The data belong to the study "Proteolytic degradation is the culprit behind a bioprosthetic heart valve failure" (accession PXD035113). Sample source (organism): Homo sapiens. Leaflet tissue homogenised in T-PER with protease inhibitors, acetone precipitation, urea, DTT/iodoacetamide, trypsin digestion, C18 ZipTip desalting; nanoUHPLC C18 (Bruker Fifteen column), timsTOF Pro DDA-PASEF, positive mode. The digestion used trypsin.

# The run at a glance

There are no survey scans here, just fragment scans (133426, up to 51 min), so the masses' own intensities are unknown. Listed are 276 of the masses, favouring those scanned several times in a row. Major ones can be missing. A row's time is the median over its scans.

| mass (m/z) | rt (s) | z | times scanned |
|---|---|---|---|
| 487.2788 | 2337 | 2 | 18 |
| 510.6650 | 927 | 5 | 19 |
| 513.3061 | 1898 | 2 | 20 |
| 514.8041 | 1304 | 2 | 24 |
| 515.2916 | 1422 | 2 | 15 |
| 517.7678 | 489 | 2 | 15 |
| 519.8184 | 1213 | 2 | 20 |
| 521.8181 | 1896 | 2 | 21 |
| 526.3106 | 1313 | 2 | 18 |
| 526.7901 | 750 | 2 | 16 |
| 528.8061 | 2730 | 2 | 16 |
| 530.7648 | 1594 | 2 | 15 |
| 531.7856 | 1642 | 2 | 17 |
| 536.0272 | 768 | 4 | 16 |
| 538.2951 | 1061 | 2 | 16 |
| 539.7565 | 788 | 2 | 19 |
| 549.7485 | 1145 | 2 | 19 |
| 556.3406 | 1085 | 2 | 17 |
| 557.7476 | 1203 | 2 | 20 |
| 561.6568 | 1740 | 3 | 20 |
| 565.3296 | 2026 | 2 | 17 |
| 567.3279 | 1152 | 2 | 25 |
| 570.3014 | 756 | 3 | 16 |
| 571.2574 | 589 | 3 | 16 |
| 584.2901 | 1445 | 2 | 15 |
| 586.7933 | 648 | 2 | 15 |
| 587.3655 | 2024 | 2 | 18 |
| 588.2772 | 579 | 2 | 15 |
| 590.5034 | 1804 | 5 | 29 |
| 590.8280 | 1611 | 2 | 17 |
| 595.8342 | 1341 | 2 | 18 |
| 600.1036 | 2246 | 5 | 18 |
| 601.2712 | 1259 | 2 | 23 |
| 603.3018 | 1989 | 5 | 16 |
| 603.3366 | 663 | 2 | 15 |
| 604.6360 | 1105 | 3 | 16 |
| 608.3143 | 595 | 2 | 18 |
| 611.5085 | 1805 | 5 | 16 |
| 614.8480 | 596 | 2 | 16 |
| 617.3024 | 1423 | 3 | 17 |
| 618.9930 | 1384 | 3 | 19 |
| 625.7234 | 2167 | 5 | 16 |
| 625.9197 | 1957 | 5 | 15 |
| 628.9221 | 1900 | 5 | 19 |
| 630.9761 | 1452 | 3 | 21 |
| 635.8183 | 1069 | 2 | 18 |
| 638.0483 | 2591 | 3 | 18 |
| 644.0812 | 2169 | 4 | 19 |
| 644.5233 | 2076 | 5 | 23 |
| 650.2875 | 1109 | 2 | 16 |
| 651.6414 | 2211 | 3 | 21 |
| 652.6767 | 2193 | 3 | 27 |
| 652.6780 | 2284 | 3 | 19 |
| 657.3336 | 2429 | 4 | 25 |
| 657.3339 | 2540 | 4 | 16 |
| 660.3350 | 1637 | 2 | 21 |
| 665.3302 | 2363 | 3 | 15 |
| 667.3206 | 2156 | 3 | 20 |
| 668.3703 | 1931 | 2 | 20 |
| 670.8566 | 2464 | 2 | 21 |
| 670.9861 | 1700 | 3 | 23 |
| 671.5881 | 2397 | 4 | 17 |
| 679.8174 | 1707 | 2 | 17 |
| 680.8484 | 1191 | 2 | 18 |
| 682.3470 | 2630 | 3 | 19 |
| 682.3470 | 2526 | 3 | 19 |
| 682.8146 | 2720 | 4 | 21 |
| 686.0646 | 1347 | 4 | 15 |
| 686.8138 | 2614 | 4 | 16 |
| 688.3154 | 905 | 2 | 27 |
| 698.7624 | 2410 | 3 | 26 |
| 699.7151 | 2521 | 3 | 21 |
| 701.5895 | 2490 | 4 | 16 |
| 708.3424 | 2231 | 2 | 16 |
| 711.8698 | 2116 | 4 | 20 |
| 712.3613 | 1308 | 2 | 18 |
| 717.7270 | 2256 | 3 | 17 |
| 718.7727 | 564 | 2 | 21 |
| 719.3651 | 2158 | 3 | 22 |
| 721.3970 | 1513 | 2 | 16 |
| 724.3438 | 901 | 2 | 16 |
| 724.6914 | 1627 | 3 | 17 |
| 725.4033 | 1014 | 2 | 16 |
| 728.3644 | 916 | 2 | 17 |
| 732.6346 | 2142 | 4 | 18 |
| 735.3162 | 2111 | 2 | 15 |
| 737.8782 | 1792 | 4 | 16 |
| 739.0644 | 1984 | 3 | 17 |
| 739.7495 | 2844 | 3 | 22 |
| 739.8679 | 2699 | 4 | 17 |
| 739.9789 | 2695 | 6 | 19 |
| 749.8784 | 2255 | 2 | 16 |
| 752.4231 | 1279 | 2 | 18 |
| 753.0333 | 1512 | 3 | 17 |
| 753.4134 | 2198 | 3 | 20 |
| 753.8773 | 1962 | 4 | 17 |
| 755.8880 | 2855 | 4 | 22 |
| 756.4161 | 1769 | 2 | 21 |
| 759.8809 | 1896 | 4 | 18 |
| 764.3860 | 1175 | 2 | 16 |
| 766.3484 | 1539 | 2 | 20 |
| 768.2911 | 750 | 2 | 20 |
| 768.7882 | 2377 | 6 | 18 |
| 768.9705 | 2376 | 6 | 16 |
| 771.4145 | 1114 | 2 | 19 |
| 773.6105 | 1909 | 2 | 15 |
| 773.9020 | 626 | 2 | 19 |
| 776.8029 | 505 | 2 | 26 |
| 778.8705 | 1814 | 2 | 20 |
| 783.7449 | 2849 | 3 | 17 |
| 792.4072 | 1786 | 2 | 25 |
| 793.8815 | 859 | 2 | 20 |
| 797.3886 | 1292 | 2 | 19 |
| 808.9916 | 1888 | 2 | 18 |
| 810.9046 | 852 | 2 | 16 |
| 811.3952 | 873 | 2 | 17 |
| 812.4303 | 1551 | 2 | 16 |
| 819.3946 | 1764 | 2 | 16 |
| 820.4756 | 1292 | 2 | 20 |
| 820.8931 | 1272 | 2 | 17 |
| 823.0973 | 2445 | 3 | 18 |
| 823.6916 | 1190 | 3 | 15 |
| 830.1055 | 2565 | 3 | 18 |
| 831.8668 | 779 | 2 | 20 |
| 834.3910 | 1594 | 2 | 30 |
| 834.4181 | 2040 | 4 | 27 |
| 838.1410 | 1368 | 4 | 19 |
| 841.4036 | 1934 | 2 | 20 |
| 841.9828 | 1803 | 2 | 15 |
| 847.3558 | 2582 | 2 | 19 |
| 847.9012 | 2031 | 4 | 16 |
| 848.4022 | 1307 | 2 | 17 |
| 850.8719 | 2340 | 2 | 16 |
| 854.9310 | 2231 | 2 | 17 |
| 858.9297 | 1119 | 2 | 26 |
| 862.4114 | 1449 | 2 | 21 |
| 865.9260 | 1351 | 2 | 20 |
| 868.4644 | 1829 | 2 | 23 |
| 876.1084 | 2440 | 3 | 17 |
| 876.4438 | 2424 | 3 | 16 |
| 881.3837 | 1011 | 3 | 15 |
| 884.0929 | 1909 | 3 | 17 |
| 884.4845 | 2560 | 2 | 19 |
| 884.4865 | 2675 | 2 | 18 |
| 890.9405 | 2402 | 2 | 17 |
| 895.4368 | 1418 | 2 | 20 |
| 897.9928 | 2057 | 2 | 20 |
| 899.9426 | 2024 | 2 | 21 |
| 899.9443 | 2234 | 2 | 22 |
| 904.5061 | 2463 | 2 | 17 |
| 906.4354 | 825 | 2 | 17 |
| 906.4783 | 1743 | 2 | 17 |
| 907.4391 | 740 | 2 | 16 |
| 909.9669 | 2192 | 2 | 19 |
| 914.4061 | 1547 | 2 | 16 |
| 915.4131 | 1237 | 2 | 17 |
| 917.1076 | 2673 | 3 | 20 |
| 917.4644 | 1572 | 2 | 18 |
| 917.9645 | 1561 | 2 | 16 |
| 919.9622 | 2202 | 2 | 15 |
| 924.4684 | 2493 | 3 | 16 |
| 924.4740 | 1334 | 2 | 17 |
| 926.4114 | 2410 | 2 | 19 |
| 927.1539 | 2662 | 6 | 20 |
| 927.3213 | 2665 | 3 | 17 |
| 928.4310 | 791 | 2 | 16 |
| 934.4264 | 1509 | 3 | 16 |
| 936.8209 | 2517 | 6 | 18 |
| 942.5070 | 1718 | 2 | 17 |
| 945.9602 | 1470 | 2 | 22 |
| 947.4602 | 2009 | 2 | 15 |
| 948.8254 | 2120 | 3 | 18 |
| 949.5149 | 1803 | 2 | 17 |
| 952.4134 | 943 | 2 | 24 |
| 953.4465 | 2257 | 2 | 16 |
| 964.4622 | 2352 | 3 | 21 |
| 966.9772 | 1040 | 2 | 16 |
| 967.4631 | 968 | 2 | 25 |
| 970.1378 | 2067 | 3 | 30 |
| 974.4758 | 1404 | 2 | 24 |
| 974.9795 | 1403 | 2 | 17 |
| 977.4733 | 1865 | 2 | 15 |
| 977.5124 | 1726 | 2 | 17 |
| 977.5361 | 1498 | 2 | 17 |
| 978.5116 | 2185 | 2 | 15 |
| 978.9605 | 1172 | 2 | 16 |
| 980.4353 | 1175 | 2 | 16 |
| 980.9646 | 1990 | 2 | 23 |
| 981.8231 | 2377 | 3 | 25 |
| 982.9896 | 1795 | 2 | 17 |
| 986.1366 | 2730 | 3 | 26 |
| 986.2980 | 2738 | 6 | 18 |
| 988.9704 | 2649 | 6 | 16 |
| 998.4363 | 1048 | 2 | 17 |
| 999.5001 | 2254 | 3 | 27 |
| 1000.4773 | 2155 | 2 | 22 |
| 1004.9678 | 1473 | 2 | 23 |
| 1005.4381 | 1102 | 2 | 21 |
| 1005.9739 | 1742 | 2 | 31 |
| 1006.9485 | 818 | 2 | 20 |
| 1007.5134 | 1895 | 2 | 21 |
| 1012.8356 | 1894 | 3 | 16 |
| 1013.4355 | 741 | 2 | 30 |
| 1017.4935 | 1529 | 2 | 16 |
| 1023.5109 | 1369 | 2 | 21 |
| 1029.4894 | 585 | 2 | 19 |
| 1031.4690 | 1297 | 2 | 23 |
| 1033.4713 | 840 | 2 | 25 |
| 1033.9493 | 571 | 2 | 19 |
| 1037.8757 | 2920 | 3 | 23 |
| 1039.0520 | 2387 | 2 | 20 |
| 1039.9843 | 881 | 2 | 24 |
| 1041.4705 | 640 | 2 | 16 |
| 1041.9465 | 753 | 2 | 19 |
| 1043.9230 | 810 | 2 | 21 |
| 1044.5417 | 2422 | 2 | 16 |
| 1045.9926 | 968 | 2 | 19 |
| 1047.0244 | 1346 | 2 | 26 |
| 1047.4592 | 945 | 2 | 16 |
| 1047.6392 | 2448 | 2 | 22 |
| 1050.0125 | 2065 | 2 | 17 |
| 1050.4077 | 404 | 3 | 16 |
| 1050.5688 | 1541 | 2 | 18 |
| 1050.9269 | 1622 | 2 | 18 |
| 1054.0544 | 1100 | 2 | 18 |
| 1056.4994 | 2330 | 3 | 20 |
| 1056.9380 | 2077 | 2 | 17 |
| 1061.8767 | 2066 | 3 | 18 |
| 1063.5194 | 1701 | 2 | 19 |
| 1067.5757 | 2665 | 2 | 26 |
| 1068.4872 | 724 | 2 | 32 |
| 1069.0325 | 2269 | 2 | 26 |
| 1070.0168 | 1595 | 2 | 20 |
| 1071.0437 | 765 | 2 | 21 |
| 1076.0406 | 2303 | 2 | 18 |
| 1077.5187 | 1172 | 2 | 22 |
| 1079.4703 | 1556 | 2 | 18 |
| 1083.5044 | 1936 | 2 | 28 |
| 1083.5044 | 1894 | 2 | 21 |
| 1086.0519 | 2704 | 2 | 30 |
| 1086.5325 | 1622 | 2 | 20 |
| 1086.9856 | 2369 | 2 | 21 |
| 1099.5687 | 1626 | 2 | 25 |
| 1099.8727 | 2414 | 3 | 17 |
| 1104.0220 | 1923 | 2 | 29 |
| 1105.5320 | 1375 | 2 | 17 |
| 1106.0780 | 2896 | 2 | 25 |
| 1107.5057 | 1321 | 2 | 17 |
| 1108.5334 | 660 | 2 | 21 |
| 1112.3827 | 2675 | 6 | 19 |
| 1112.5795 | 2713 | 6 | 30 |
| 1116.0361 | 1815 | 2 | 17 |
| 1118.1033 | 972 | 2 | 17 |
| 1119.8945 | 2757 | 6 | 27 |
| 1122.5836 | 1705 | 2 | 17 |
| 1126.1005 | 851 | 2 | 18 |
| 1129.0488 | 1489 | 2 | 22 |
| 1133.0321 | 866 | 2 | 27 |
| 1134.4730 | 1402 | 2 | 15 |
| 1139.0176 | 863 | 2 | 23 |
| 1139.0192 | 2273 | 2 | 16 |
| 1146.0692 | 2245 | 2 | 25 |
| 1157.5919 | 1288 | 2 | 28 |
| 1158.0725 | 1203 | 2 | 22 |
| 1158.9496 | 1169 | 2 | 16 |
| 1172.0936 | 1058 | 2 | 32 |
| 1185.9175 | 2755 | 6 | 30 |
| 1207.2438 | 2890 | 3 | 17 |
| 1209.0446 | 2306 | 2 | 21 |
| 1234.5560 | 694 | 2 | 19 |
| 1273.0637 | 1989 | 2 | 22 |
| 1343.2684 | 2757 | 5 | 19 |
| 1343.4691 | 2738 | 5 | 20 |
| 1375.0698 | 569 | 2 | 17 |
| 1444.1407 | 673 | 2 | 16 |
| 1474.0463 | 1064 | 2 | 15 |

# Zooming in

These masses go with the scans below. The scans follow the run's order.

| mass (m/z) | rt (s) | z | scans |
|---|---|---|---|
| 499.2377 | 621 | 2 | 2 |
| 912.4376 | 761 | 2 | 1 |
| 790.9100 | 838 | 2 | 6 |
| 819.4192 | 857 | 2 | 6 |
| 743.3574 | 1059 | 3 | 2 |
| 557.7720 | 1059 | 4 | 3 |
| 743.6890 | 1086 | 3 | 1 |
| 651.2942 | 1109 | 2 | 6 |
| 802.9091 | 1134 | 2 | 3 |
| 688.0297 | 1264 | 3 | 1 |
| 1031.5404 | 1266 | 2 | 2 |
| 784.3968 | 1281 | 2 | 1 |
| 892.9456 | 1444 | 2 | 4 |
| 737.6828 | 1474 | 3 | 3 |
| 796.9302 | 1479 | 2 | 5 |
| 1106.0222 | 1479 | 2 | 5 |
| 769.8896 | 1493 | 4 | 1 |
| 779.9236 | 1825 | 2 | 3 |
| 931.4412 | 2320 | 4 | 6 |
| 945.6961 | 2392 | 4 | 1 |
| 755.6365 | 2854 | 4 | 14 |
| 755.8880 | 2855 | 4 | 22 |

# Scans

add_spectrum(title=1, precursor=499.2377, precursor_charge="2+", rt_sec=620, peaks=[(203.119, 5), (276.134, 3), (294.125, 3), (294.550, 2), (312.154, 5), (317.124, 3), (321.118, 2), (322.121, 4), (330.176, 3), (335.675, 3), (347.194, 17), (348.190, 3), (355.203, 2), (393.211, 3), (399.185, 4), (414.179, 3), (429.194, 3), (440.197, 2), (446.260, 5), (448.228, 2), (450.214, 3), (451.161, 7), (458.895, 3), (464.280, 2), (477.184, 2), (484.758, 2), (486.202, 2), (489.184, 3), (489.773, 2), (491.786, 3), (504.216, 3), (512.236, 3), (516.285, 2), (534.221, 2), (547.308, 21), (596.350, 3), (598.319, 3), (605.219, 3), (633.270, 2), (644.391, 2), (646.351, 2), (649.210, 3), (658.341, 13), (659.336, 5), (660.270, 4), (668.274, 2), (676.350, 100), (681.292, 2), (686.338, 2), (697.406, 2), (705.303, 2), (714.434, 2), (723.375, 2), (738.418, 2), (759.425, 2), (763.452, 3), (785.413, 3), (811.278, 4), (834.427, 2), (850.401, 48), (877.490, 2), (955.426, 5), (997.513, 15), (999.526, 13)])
Sequence: (+43.01)-FMETVAEK
Probability: 70%
Runners-up: none of these (30%)
Peak labels: 294.13 is a(2), 322.12 is b(2), 347.19 is y(3), 446.26 is y(4), 451.16 is b(3), 547.31 is y(5), 633.27 is b(5)-H2O, 658.34 is y(6)-H2O, 676.35 is y(6)

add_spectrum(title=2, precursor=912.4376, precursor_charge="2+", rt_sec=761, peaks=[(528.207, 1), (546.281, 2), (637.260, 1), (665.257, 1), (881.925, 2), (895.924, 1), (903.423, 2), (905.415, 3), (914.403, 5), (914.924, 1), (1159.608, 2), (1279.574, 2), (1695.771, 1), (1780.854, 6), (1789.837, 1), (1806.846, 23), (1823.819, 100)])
Sequence: ESSSHHPGIAEFPSR(+0.98)GK
Probability: 30%
Runners-up: none of these (70%)
Peak labels: 528.21 is b(5), 665.26 is b(6), 903.42 is prec-H2O++, 914.40 is b(9)-H2O, 1159.61 is y(11), 1279.57 is b(12)

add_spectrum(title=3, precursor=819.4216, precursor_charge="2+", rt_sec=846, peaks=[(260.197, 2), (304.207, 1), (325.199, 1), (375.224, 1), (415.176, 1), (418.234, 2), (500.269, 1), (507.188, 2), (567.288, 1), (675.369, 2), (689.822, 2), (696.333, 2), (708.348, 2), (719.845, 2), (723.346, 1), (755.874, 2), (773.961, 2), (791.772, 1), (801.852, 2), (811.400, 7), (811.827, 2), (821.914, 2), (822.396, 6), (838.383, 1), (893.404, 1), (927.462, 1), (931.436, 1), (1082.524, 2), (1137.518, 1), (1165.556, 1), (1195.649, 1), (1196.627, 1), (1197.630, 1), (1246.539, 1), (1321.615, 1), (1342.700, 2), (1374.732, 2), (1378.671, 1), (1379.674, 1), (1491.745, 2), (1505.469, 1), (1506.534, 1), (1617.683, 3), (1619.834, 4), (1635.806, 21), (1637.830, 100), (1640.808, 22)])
Sequence: AKDQLTC(+57.02)NK(+57.02)FDLK
Probability: 35%
Runners-up: none of these (65%)
Peak labels: 260.20 is y(2), 375.22 is y(3), 689.82 is b(11)++, 719.85 is y(11)++, 931.44 is b(8), 1082.52 is y(8), 1491.75 is b(12), 1637.83 is prec

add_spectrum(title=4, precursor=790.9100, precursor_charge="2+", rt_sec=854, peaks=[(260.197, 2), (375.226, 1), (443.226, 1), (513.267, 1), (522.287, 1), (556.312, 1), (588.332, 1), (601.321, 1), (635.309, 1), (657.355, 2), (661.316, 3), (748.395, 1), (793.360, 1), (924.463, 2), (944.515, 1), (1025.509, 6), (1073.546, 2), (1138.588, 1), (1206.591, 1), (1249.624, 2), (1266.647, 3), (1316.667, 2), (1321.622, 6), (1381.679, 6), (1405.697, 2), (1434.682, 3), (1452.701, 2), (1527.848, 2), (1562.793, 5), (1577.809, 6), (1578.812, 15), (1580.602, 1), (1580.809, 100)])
Sequence: AKDQLTC(+57.02)NKFDLK
Probability: 99%
Runners-up: nothing close
Peak labels: 260.20 is y(2), 375.23 is y(3), 443.23 is b(4), 513.27 is y(8)++, 522.29 is y(4), 556.31 is b(5), 657.36 is b(6), 661.32 is b(11)++, 924.46 is y(7), 1025.51 is y(8), 1138.59 is y(9), 1206.59 is b(10), 1249.62 is y(10)-NH3, 1266.65 is y(10), 1321.62 is b(11), 1381.68 is y(11), 1434.68 is b(12), 1580.81 is prec

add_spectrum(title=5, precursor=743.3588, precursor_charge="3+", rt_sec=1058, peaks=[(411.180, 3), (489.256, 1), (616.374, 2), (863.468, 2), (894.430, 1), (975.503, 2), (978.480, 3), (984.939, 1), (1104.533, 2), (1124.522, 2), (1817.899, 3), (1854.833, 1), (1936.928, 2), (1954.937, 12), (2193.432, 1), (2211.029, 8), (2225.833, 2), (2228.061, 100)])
Sequence: C(+57.02)IHPC(+57.02)IITEENMNKNNIK
Probability: 90%
Runners-up: nothing close
Peak labels: 411.18 is b(3), 616.37 is y(5), 894.43 is b(7), 975.50 is y(8), 984.94 is b(16)++, 1104.53 is y(9), 1124.52 is b(9), 1817.90 is y(15), 1854.83 is b(15), 1936.93 is y(16)-H2O, 1954.94 is y(16), 2228.06 is prec

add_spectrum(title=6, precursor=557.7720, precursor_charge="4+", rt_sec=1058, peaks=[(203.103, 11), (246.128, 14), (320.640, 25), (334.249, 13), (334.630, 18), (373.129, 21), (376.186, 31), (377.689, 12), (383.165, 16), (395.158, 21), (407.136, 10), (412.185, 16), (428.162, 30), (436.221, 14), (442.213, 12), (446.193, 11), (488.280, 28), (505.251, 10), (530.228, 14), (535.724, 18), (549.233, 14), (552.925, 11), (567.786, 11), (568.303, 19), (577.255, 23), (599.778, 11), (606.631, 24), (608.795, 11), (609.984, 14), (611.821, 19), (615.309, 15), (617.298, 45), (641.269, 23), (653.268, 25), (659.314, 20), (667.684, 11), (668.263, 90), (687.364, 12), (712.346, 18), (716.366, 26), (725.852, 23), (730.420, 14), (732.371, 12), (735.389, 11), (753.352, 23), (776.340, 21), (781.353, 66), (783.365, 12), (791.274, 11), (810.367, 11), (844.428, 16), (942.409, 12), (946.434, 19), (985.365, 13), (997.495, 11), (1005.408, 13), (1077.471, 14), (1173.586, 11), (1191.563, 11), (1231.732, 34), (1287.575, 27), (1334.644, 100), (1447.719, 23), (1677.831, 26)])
Sequence: C(+57.02)IHPC(+57.02)IITEENMNKNNIK
Probability: 90%
Runners-up: nothing close
Peak labels: 246.13 is a(2), 334.63 is b(5)++, 488.28 is y(4), 606.63 is y(15)+++, 608.80 is y(10)-NH3++, 617.30 is y(10)++, 659.31 is y(11)-NH3++, 668.26 is b(5), 730.42 is y(6), 753.35 is a(6), 781.35 is b(6), 844.43 is y(7)-NH3, 1334.64 is y(11), 1447.72 is y(12)

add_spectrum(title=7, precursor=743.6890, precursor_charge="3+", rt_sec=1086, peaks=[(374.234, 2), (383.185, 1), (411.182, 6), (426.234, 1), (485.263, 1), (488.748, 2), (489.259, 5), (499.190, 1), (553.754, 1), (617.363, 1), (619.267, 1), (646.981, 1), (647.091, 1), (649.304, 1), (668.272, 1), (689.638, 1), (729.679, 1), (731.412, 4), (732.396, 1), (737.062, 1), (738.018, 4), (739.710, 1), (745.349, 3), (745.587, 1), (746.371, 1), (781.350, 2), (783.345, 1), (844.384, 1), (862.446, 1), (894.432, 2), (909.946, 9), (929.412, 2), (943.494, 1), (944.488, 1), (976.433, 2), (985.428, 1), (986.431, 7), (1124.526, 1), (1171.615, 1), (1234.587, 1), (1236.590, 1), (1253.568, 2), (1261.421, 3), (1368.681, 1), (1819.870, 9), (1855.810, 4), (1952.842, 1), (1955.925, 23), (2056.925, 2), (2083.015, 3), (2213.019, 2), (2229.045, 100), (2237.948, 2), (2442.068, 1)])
Against scan 6, this peptide measures about 0.99 Da heavier. Shared peaks include that scan's b(5) and b(6). Shifted by that mass: that scan's y(4) to 489.26, y(6) to 731.41.
Sequence: C(+57.02)IHPC(+57.02)IITEENMNKN(+0.98)NIK
Probability: 65%
Runners-up: C(+57.02)IHPC(+57.02)IITEENMNKNN(+0.98)IK (30%)
Peak labels for the leading candidate: 374.23 is y(3), 383.19 is a(3), 411.18 is b(3), 488.75 is y(8)++, 489.26 is y(4), 553.75 is b(9)-H2O++, 617.36 is y(5), 668.27 is b(5), 731.41 is y(6), 738.02 is prec-NH3+++, 781.35 is b(6), 862.45 is y(7), 894.43 is b(7), 909.95 is y(15)++, 976.43 is b(16)-H2O++, 985.43 is b(16)++, 1124.53 is b(9), 1234.59 is y(10), 1253.57 is b(10), 1855.81 is b(15), 1952.84 is b(16)-NH3, 1955.93 is y(16), 2229.05 is prec

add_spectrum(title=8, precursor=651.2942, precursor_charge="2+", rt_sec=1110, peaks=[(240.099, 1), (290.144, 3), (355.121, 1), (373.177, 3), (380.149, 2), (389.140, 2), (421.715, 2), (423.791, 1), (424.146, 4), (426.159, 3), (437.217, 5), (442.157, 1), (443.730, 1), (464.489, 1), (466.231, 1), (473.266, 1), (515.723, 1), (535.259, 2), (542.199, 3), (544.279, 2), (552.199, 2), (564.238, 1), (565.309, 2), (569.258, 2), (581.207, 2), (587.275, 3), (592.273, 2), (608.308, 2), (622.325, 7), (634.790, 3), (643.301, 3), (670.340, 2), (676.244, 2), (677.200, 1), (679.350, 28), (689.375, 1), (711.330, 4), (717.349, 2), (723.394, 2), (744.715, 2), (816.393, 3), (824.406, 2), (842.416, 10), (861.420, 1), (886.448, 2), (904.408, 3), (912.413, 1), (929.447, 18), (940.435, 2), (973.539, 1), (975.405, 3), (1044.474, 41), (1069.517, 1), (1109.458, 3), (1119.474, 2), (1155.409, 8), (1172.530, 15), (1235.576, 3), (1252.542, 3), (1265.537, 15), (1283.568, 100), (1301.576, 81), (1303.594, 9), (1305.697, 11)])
Sequence: EQDSYGGKFDR
Probability: 99%
Runners-up: nothing close
Peak labels: 240.10 is b(2)-H2O, 290.14 is y(2), 355.12 is b(3)-H2O, 421.72 is y(7)++, 437.22 is y(3), 442.16 is b(4)-H2O, 564.24 is b(10)++, 565.31 is y(4), 622.33 is y(5), 679.35 is y(6), 824.41 is y(7)-H2O, 842.42 is y(7), 912.41 is y(8)-NH3, 929.45 is y(8), 1044.47 is y(9), 1109.46 is b(10)-H2O, 1172.53 is y(10), 1301.58 is prec

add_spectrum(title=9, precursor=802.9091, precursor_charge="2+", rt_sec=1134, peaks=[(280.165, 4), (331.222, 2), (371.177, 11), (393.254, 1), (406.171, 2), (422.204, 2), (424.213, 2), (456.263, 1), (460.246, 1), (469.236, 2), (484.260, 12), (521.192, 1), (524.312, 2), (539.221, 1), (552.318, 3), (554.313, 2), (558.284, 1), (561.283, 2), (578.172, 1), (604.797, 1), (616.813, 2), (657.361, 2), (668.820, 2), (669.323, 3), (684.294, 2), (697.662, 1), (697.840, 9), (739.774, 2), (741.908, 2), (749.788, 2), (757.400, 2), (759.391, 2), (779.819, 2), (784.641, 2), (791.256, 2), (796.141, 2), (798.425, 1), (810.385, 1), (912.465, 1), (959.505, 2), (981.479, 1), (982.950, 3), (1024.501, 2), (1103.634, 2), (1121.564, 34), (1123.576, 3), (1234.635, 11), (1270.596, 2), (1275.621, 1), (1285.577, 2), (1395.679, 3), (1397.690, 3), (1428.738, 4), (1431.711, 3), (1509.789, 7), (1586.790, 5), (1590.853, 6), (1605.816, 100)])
Sequence: PIC(+57.02)LPSKDYAEVGR
Probability: 90%
Runners-up: nothing close
Peak labels: 371.18 is b(3), 456.26 is a(4), 460.25 is y(4), 469.24 is y(8)++, 484.26 is b(4), 561.28 is y(10)++, 697.84 is y(12)++, 1024.50 is y(9), 1121.56 is y(10), 1234.64 is y(11)

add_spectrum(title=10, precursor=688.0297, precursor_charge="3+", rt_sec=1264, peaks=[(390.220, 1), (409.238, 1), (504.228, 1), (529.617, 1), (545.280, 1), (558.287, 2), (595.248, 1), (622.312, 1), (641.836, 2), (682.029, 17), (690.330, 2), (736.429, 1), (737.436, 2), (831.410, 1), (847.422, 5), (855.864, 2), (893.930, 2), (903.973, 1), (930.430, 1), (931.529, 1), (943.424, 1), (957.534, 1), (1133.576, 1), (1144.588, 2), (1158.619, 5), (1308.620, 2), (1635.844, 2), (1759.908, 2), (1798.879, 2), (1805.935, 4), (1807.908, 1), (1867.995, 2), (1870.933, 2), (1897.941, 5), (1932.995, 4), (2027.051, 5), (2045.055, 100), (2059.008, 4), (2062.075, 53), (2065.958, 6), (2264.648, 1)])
Sequence: QKLGPHAGDVEGHLSFLEK
Probability: 60%
Runners-up: none of these (40%)
Peak labels: 558.29 is b(11)-NH3++, 682.03 is prec-H2O+++, 736.43 is y(6), 1158.62 is y(10), 1308.62 is b(13)-H2O, 1635.84 is y(15), 1805.94 is y(17), 1897.94 is b(18)-H2O, 2062.08 is prec

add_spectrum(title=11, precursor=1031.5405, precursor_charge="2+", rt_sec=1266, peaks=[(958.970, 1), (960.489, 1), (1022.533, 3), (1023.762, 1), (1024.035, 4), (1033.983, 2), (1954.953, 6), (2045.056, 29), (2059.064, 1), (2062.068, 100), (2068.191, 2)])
Sequence: QKLGPHAGDVEGHLSFLEK
Probability: 60%
Runners-up: none of these (40%)
Peak labels: 1022.53 is prec-H2O++, 2062.07 is prec

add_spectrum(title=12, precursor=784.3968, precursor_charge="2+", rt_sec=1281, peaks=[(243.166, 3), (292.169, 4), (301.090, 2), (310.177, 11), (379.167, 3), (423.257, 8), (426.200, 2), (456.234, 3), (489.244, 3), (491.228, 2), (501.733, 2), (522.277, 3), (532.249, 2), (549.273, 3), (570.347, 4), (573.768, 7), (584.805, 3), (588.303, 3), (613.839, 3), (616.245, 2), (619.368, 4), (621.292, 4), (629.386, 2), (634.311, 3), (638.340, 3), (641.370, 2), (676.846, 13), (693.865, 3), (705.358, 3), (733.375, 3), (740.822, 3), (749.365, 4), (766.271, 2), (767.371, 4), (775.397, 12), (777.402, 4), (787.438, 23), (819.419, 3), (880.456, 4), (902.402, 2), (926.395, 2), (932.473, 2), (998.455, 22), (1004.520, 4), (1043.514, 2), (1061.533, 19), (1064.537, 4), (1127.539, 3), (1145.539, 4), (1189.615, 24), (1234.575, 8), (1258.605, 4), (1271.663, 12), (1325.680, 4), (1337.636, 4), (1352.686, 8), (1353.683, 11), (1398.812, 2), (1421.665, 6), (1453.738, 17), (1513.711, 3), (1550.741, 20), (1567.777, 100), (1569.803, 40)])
Sequence: NTYKEQYAFLYK
Probability: 99%
Runners-up: nothing close
Peak labels: 310.18 is y(2), 379.17 is b(3), 423.26 is y(3), 489.24 is b(4)-H2O, 491.23 is b(8)-NH3++, 621.29 is b(10)-NH3++, 641.37 is y(5), 676.85 is y(10)++, 775.40 is prec-H2O++, 932.47 is y(7), 998.46 is b(8), 1043.51 is y(8)-H2O, 1061.53 is y(8), 1145.54 is b(9), 1189.62 is y(9), 1258.61 is b(10), 1352.69 is y(10), 1353.68 is y(10) isotope, 1421.67 is b(11), 1453.74 is y(11), 1567.78 is prec

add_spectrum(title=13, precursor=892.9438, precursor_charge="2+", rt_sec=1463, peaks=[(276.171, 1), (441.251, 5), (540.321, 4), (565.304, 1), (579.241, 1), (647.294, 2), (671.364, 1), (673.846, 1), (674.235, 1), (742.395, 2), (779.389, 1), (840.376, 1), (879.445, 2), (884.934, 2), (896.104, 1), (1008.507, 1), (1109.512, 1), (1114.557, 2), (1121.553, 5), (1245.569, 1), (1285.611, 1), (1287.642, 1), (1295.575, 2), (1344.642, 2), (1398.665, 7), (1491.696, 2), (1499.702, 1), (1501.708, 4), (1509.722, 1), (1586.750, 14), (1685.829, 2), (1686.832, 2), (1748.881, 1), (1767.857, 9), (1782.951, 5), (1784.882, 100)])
Sequence: VVSTNYNQHAMVFFK
Probability: 99%
Runners-up: nothing close
Peak labels: 276.17 is y(2)-H2O, 441.25 is y(3), 540.32 is y(4), 647.29 is b(6)-NH3, 671.36 is y(5), 742.40 is y(6), 879.45 is y(7), 1121.55 is y(9), 1245.57 is b(11), 1344.64 is b(12), 1398.67 is y(11), 1491.70 is b(13), 1499.70 is y(12), 1586.75 is y(13), 1685.83 is y(14), 1686.83 is y(14) isotope, 1784.88 is prec

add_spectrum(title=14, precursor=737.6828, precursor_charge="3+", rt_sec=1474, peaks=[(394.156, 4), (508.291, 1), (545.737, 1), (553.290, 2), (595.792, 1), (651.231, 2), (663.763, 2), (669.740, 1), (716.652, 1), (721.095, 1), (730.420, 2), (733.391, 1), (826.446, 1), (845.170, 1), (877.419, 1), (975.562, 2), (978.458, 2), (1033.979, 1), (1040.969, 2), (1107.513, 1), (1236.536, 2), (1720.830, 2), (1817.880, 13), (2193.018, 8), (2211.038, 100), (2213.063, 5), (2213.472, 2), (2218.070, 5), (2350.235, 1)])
Sequence: C(+39.99)IHPC(+57.02)IITEENMNKNNIK
Probability: 40%
Runners-up: none of these (60%)
Peak labels: 394.16 is b(3), 651.23 is b(5), 730.42 is y(6), 877.42 is b(7), 978.46 is b(8), 1107.51 is b(9), 1236.54 is b(10), 1720.83 is y(14), 1817.88 is y(15), 2211.04 is prec

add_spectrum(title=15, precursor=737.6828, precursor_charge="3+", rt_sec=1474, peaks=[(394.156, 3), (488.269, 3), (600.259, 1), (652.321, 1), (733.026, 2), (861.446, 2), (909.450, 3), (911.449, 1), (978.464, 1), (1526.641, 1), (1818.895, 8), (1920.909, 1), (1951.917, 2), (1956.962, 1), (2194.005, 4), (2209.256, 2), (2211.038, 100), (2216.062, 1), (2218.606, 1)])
Sequence: C(+39.99)IHPC(+57.02)IITEENMNKNNIK
Probability: 40%
Runners-up: none of these (60%)
Peak labels: 394.16 is b(3), 652.32 is y(16)+++, 861.45 is y(7), 909.45 is y(15)++, 978.46 is b(8), 2211.04 is prec

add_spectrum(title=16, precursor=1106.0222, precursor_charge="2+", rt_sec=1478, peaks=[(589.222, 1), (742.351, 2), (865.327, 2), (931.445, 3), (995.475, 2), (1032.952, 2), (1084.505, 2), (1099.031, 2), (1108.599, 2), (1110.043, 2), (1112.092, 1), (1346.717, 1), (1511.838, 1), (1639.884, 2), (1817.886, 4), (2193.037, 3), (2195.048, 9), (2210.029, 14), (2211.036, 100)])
Sequence: C(+39.99)IHPC(+57.02)IITEENMNKNNIK
Probability: 40%
Runners-up: none of these (60%)
Peak labels: 1032.95 is b(17)++, 1817.89 is y(15), 2211.04 is prec

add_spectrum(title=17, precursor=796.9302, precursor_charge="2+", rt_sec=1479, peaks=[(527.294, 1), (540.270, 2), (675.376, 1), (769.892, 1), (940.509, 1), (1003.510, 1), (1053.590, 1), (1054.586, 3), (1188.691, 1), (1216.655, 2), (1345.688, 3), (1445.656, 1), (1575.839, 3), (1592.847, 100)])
Sequence: RPW(+15.99)NVASLIYETK
Probability: 25%
Runners-up: RP(+15.99)WNVASLIYETK (10%); none of these (65%)
Peak labels for the leading candidate: 527.29 is b(9)++, 540.27 is y(4), 940.51 is b(8), 1053.59 is b(9), 1216.66 is b(10), 1345.69 is b(11), 1592.85 is prec

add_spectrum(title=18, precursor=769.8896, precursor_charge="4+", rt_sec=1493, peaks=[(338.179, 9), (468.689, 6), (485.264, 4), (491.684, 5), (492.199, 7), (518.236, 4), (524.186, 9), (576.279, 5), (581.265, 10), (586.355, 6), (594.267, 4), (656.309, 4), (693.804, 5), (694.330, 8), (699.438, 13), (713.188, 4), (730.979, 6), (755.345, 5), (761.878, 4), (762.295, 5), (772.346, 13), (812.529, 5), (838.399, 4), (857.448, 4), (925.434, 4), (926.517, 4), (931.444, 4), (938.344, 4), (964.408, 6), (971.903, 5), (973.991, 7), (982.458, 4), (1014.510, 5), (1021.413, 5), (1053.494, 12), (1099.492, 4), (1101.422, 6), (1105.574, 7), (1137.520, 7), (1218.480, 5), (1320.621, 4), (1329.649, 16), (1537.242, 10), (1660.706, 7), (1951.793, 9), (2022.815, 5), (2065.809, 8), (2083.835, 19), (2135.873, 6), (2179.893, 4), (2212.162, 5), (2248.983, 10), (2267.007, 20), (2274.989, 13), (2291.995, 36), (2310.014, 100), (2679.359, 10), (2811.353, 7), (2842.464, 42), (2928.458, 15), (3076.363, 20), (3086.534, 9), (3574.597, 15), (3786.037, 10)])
Sequence: FSYSSGHVH(+57.02)LSSENKFQNSAILTIQPK
Probability: 10%
Runners-up: FSYSSGHVHLSSENK(+57.02)FQNSAILTIQPK (10%); FSYSSGH(+57.02)VHLSSENKFQNSAILTIQPK (5%); (+57.02)-FSYSSGHVHLSSENKFQNSAILTIQPK (5%); none of these (70%)
Peak labels for the leading candidate: 586.36 is y(5), 699.44 is y(6), 812.53 is y(7), 857.45 is y(15)-NH3++, 2212.16 is y(19), 2679.36 is y(24), 2842.46 is y(25)

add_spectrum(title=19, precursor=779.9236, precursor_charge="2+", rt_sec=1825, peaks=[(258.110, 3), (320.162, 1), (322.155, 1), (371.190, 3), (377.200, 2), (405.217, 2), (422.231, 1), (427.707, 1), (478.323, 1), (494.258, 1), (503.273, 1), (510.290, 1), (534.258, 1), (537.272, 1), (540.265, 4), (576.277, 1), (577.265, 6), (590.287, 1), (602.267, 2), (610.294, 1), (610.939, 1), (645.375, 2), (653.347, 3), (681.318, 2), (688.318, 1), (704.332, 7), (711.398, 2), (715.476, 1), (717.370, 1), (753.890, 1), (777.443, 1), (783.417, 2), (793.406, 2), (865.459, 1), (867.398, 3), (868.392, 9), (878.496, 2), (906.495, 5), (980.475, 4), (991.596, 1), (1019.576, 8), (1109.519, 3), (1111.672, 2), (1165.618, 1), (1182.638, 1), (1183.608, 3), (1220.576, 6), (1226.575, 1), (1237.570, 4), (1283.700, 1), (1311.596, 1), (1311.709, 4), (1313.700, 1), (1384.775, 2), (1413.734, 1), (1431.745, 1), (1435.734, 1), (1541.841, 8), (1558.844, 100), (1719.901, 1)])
Sequence: no confident match

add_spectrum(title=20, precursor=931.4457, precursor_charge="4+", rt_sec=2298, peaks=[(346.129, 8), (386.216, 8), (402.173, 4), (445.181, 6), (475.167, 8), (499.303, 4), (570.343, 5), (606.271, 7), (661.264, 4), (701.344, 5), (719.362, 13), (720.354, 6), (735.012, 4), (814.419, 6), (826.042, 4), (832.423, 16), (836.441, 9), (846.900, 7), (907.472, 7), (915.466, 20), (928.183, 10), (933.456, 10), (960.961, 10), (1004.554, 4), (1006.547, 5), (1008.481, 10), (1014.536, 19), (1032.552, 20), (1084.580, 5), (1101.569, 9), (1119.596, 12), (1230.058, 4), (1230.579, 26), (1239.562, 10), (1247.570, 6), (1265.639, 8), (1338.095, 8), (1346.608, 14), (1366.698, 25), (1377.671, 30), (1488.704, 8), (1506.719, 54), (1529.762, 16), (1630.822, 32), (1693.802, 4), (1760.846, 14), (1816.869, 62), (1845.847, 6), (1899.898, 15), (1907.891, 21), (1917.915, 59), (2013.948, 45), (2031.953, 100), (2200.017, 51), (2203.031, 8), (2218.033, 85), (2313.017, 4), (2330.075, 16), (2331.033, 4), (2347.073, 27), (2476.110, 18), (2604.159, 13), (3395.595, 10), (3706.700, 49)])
Sequence: YFAHSILTVSEEEWNTGQTYTC(+57.02)VVAHEALPNR
Probability: 99%
Runners-up: nothing close
Peak labels: 346.13 is internal SEE, 386.22 is y(3), 475.17 is internal SEEE, 499.30 is y(4), 570.34 is y(5), 606.27 is b(5), 701.34 is b(6)-H2O, 719.36 is b(6), 814.42 is b(7)-H2O, 832.42 is b(7), 836.44 is y(7), 846.90 is b(14)++, 907.47 is y(8), 915.47 is b(8)-H2O, 1006.55 is y(9), 1014.54 is b(9)-H2O, 1032.55 is b(9), 1101.57 is b(10)-H2O, 1119.60 is b(10), 1265.64 is y(11), 1366.70 is y(12), 1377.67 is b(12), 1488.70 is b(13)-H2O, 1506.72 is b(13), 1529.76 is y(13), 1630.82 is y(14), 1899.90 is y(17)-NH3, 1907.89 is b(16), 2013.95 is y(18)-NH3, 2200.02 is y(19)-NH3, 2604.16 is y(22), 3395.60 is y(30)-NH3

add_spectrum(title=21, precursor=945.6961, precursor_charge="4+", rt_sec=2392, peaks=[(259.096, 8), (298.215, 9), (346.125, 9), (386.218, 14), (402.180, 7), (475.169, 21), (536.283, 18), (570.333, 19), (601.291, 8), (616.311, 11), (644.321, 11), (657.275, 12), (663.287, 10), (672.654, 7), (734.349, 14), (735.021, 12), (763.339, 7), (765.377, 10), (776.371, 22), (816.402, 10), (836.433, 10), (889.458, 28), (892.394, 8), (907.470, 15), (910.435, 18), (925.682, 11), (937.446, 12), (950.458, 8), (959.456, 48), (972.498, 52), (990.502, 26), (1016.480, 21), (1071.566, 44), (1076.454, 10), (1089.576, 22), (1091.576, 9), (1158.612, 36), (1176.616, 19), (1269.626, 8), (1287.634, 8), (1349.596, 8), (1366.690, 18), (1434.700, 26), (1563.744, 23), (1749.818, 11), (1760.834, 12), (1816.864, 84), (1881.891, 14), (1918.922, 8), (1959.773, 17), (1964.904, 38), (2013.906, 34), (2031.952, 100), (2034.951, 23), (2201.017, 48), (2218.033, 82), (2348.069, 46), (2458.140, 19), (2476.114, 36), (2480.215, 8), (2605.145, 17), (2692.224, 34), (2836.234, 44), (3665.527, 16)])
Against scan 20, this peptide measures about 57.00 Da heavier. Recurring here: that scan's y(3), y(5), y(7), y(8) and y(12). Moved by the same mass: that scan's b(5) to 663.29, b(6) to 776.37, b(9) to 1089.58, b(10) to 1176.62, b(12) to 1434.70.
Sequence: YFAH(+57.02)SILTVSEEEWNTGQTYTC(+57.02)VVAHEALPNR
Probability: 55%
Runners-up: none of these (45%)
Peak labels: 346.13 is internal SEE, 386.22 is y(3), 402.18 is internal WNT, 475.17 is internal SEEE, 536.28 is b(9)-H2O++, 570.33 is y(5), 644.32 is b(11)-H2O++, 663.29 is b(5), 765.38 is y(13)++, 776.37 is b(6), 836.43 is y(7), 889.46 is b(7), 907.47 is y(8), 950.46 is y(17)-NH3++, 972.50 is b(8)-H2O, 990.50 is b(8), 1071.57 is b(9)-H2O, 1089.58 is b(9), 1158.61 is b(10)-H2O, 1176.62 is b(10), 1287.63 is b(11)-H2O, 1366.69 is y(12), 1434.70 is b(12), 1563.74 is b(13), 1749.82 is b(14), 1964.90 is b(16), 2013.91 is y(18)-NH3, 2458.14 is y(21)-NH3

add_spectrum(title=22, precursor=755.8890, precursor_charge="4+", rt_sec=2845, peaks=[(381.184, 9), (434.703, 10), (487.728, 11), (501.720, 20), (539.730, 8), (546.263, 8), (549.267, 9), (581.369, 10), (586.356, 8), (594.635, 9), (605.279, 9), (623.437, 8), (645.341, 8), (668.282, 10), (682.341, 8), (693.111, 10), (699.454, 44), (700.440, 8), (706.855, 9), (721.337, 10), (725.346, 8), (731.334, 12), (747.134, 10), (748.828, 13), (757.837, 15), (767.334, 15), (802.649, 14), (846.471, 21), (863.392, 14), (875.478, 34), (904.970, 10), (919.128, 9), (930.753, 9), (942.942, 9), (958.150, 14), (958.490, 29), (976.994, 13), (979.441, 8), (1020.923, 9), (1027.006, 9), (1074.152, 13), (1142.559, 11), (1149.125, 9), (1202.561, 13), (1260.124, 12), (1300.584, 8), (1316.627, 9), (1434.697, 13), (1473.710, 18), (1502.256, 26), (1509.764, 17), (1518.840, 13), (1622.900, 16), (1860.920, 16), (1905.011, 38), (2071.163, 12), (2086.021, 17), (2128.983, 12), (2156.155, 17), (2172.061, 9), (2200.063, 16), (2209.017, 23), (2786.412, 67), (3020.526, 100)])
Sequence: no confident match

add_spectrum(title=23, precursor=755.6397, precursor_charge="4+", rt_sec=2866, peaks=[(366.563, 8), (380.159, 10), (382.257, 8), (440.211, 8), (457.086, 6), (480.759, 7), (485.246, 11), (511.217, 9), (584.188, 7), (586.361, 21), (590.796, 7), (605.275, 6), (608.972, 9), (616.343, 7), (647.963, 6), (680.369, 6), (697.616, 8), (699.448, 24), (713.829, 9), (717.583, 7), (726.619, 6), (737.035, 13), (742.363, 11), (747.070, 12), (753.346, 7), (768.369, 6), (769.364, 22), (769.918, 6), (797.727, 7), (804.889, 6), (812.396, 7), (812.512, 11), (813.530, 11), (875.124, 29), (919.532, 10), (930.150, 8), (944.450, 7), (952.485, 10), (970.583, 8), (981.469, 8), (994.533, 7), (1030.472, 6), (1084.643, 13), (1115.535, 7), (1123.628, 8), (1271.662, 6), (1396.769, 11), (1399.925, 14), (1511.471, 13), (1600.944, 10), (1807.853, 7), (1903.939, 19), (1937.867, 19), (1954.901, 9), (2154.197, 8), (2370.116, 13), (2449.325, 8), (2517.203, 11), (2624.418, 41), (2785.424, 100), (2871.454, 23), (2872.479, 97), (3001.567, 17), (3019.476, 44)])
Sequence: FSYSSGHVHLSSENKFQNSAILTIQPK
Probability: 90%
Runners-up: nothing close
Peak labels: 380.16 is b(3)-H2O, 586.36 is y(5), 699.45 is y(6), 1084.64 is y(10), 1115.54 is b(10), 1807.85 is b(16), 2785.42 is y(25), 2872.48 is y(26)

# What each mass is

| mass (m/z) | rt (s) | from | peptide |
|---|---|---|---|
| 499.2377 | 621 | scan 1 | (+43.01)-FMETVAEK (uncertain) |
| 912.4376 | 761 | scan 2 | ESSSHHPGIAEFPSR(+0.98)GK (only a guess) |
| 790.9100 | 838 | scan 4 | AKDQLTC(+57.02)NKFDLK |
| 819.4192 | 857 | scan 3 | AKDQLTC(+57.02)NK(+57.02)FDLK (only a guess) |
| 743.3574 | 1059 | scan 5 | C(+57.02)IHPC(+57.02)IITEENMNKNNIK |
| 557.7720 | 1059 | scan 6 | C(+57.02)IHPC(+57.02)IITEENMNKNNIK |
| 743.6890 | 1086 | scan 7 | C(+57.02)IHPC(+57.02)IITEENMNKN(+0.98)NIK (site uncertain) |
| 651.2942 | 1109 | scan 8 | EQDSYGGKFDR |
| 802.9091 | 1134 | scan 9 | PIC(+57.02)LPSKDYAEVGR |
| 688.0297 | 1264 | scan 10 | QKLGPHAGDVEGHLSFLEK (uncertain) |
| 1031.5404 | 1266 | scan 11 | QKLGPHAGDVEGHLSFLEK (uncertain) |
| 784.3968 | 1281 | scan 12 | NTYKEQYAFLYK |
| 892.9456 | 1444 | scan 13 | VVSTNYNQHAMVFFK |
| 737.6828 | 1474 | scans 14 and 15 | C(+39.99)IHPC(+57.02)IITEENMNKNNIK (only a guess) |
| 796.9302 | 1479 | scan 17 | RPW(+15.99)NVASLIYETK (only a guess) |
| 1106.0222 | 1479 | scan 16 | C(+39.99)IHPC(+57.02)IITEENMNKNNIK (only a guess) |
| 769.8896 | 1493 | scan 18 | FSYSSGHVH(+57.02)LSSENKFQNSAILTIQPK (only a guess) |
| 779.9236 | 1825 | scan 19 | unlabelled |
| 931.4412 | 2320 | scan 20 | YFAHSILTVSEEEWNTGQTYTC(+57.02)VVAHEALPNR |
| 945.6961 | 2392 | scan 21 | YFAH(+57.02)SILTVSEEEWNTGQTYTC(+57.02)VVAHEALPNR (uncertain) |
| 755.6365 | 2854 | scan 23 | FSYSSGHVHLSSENKFQNSAILTIQPK |
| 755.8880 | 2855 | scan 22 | unlabelled |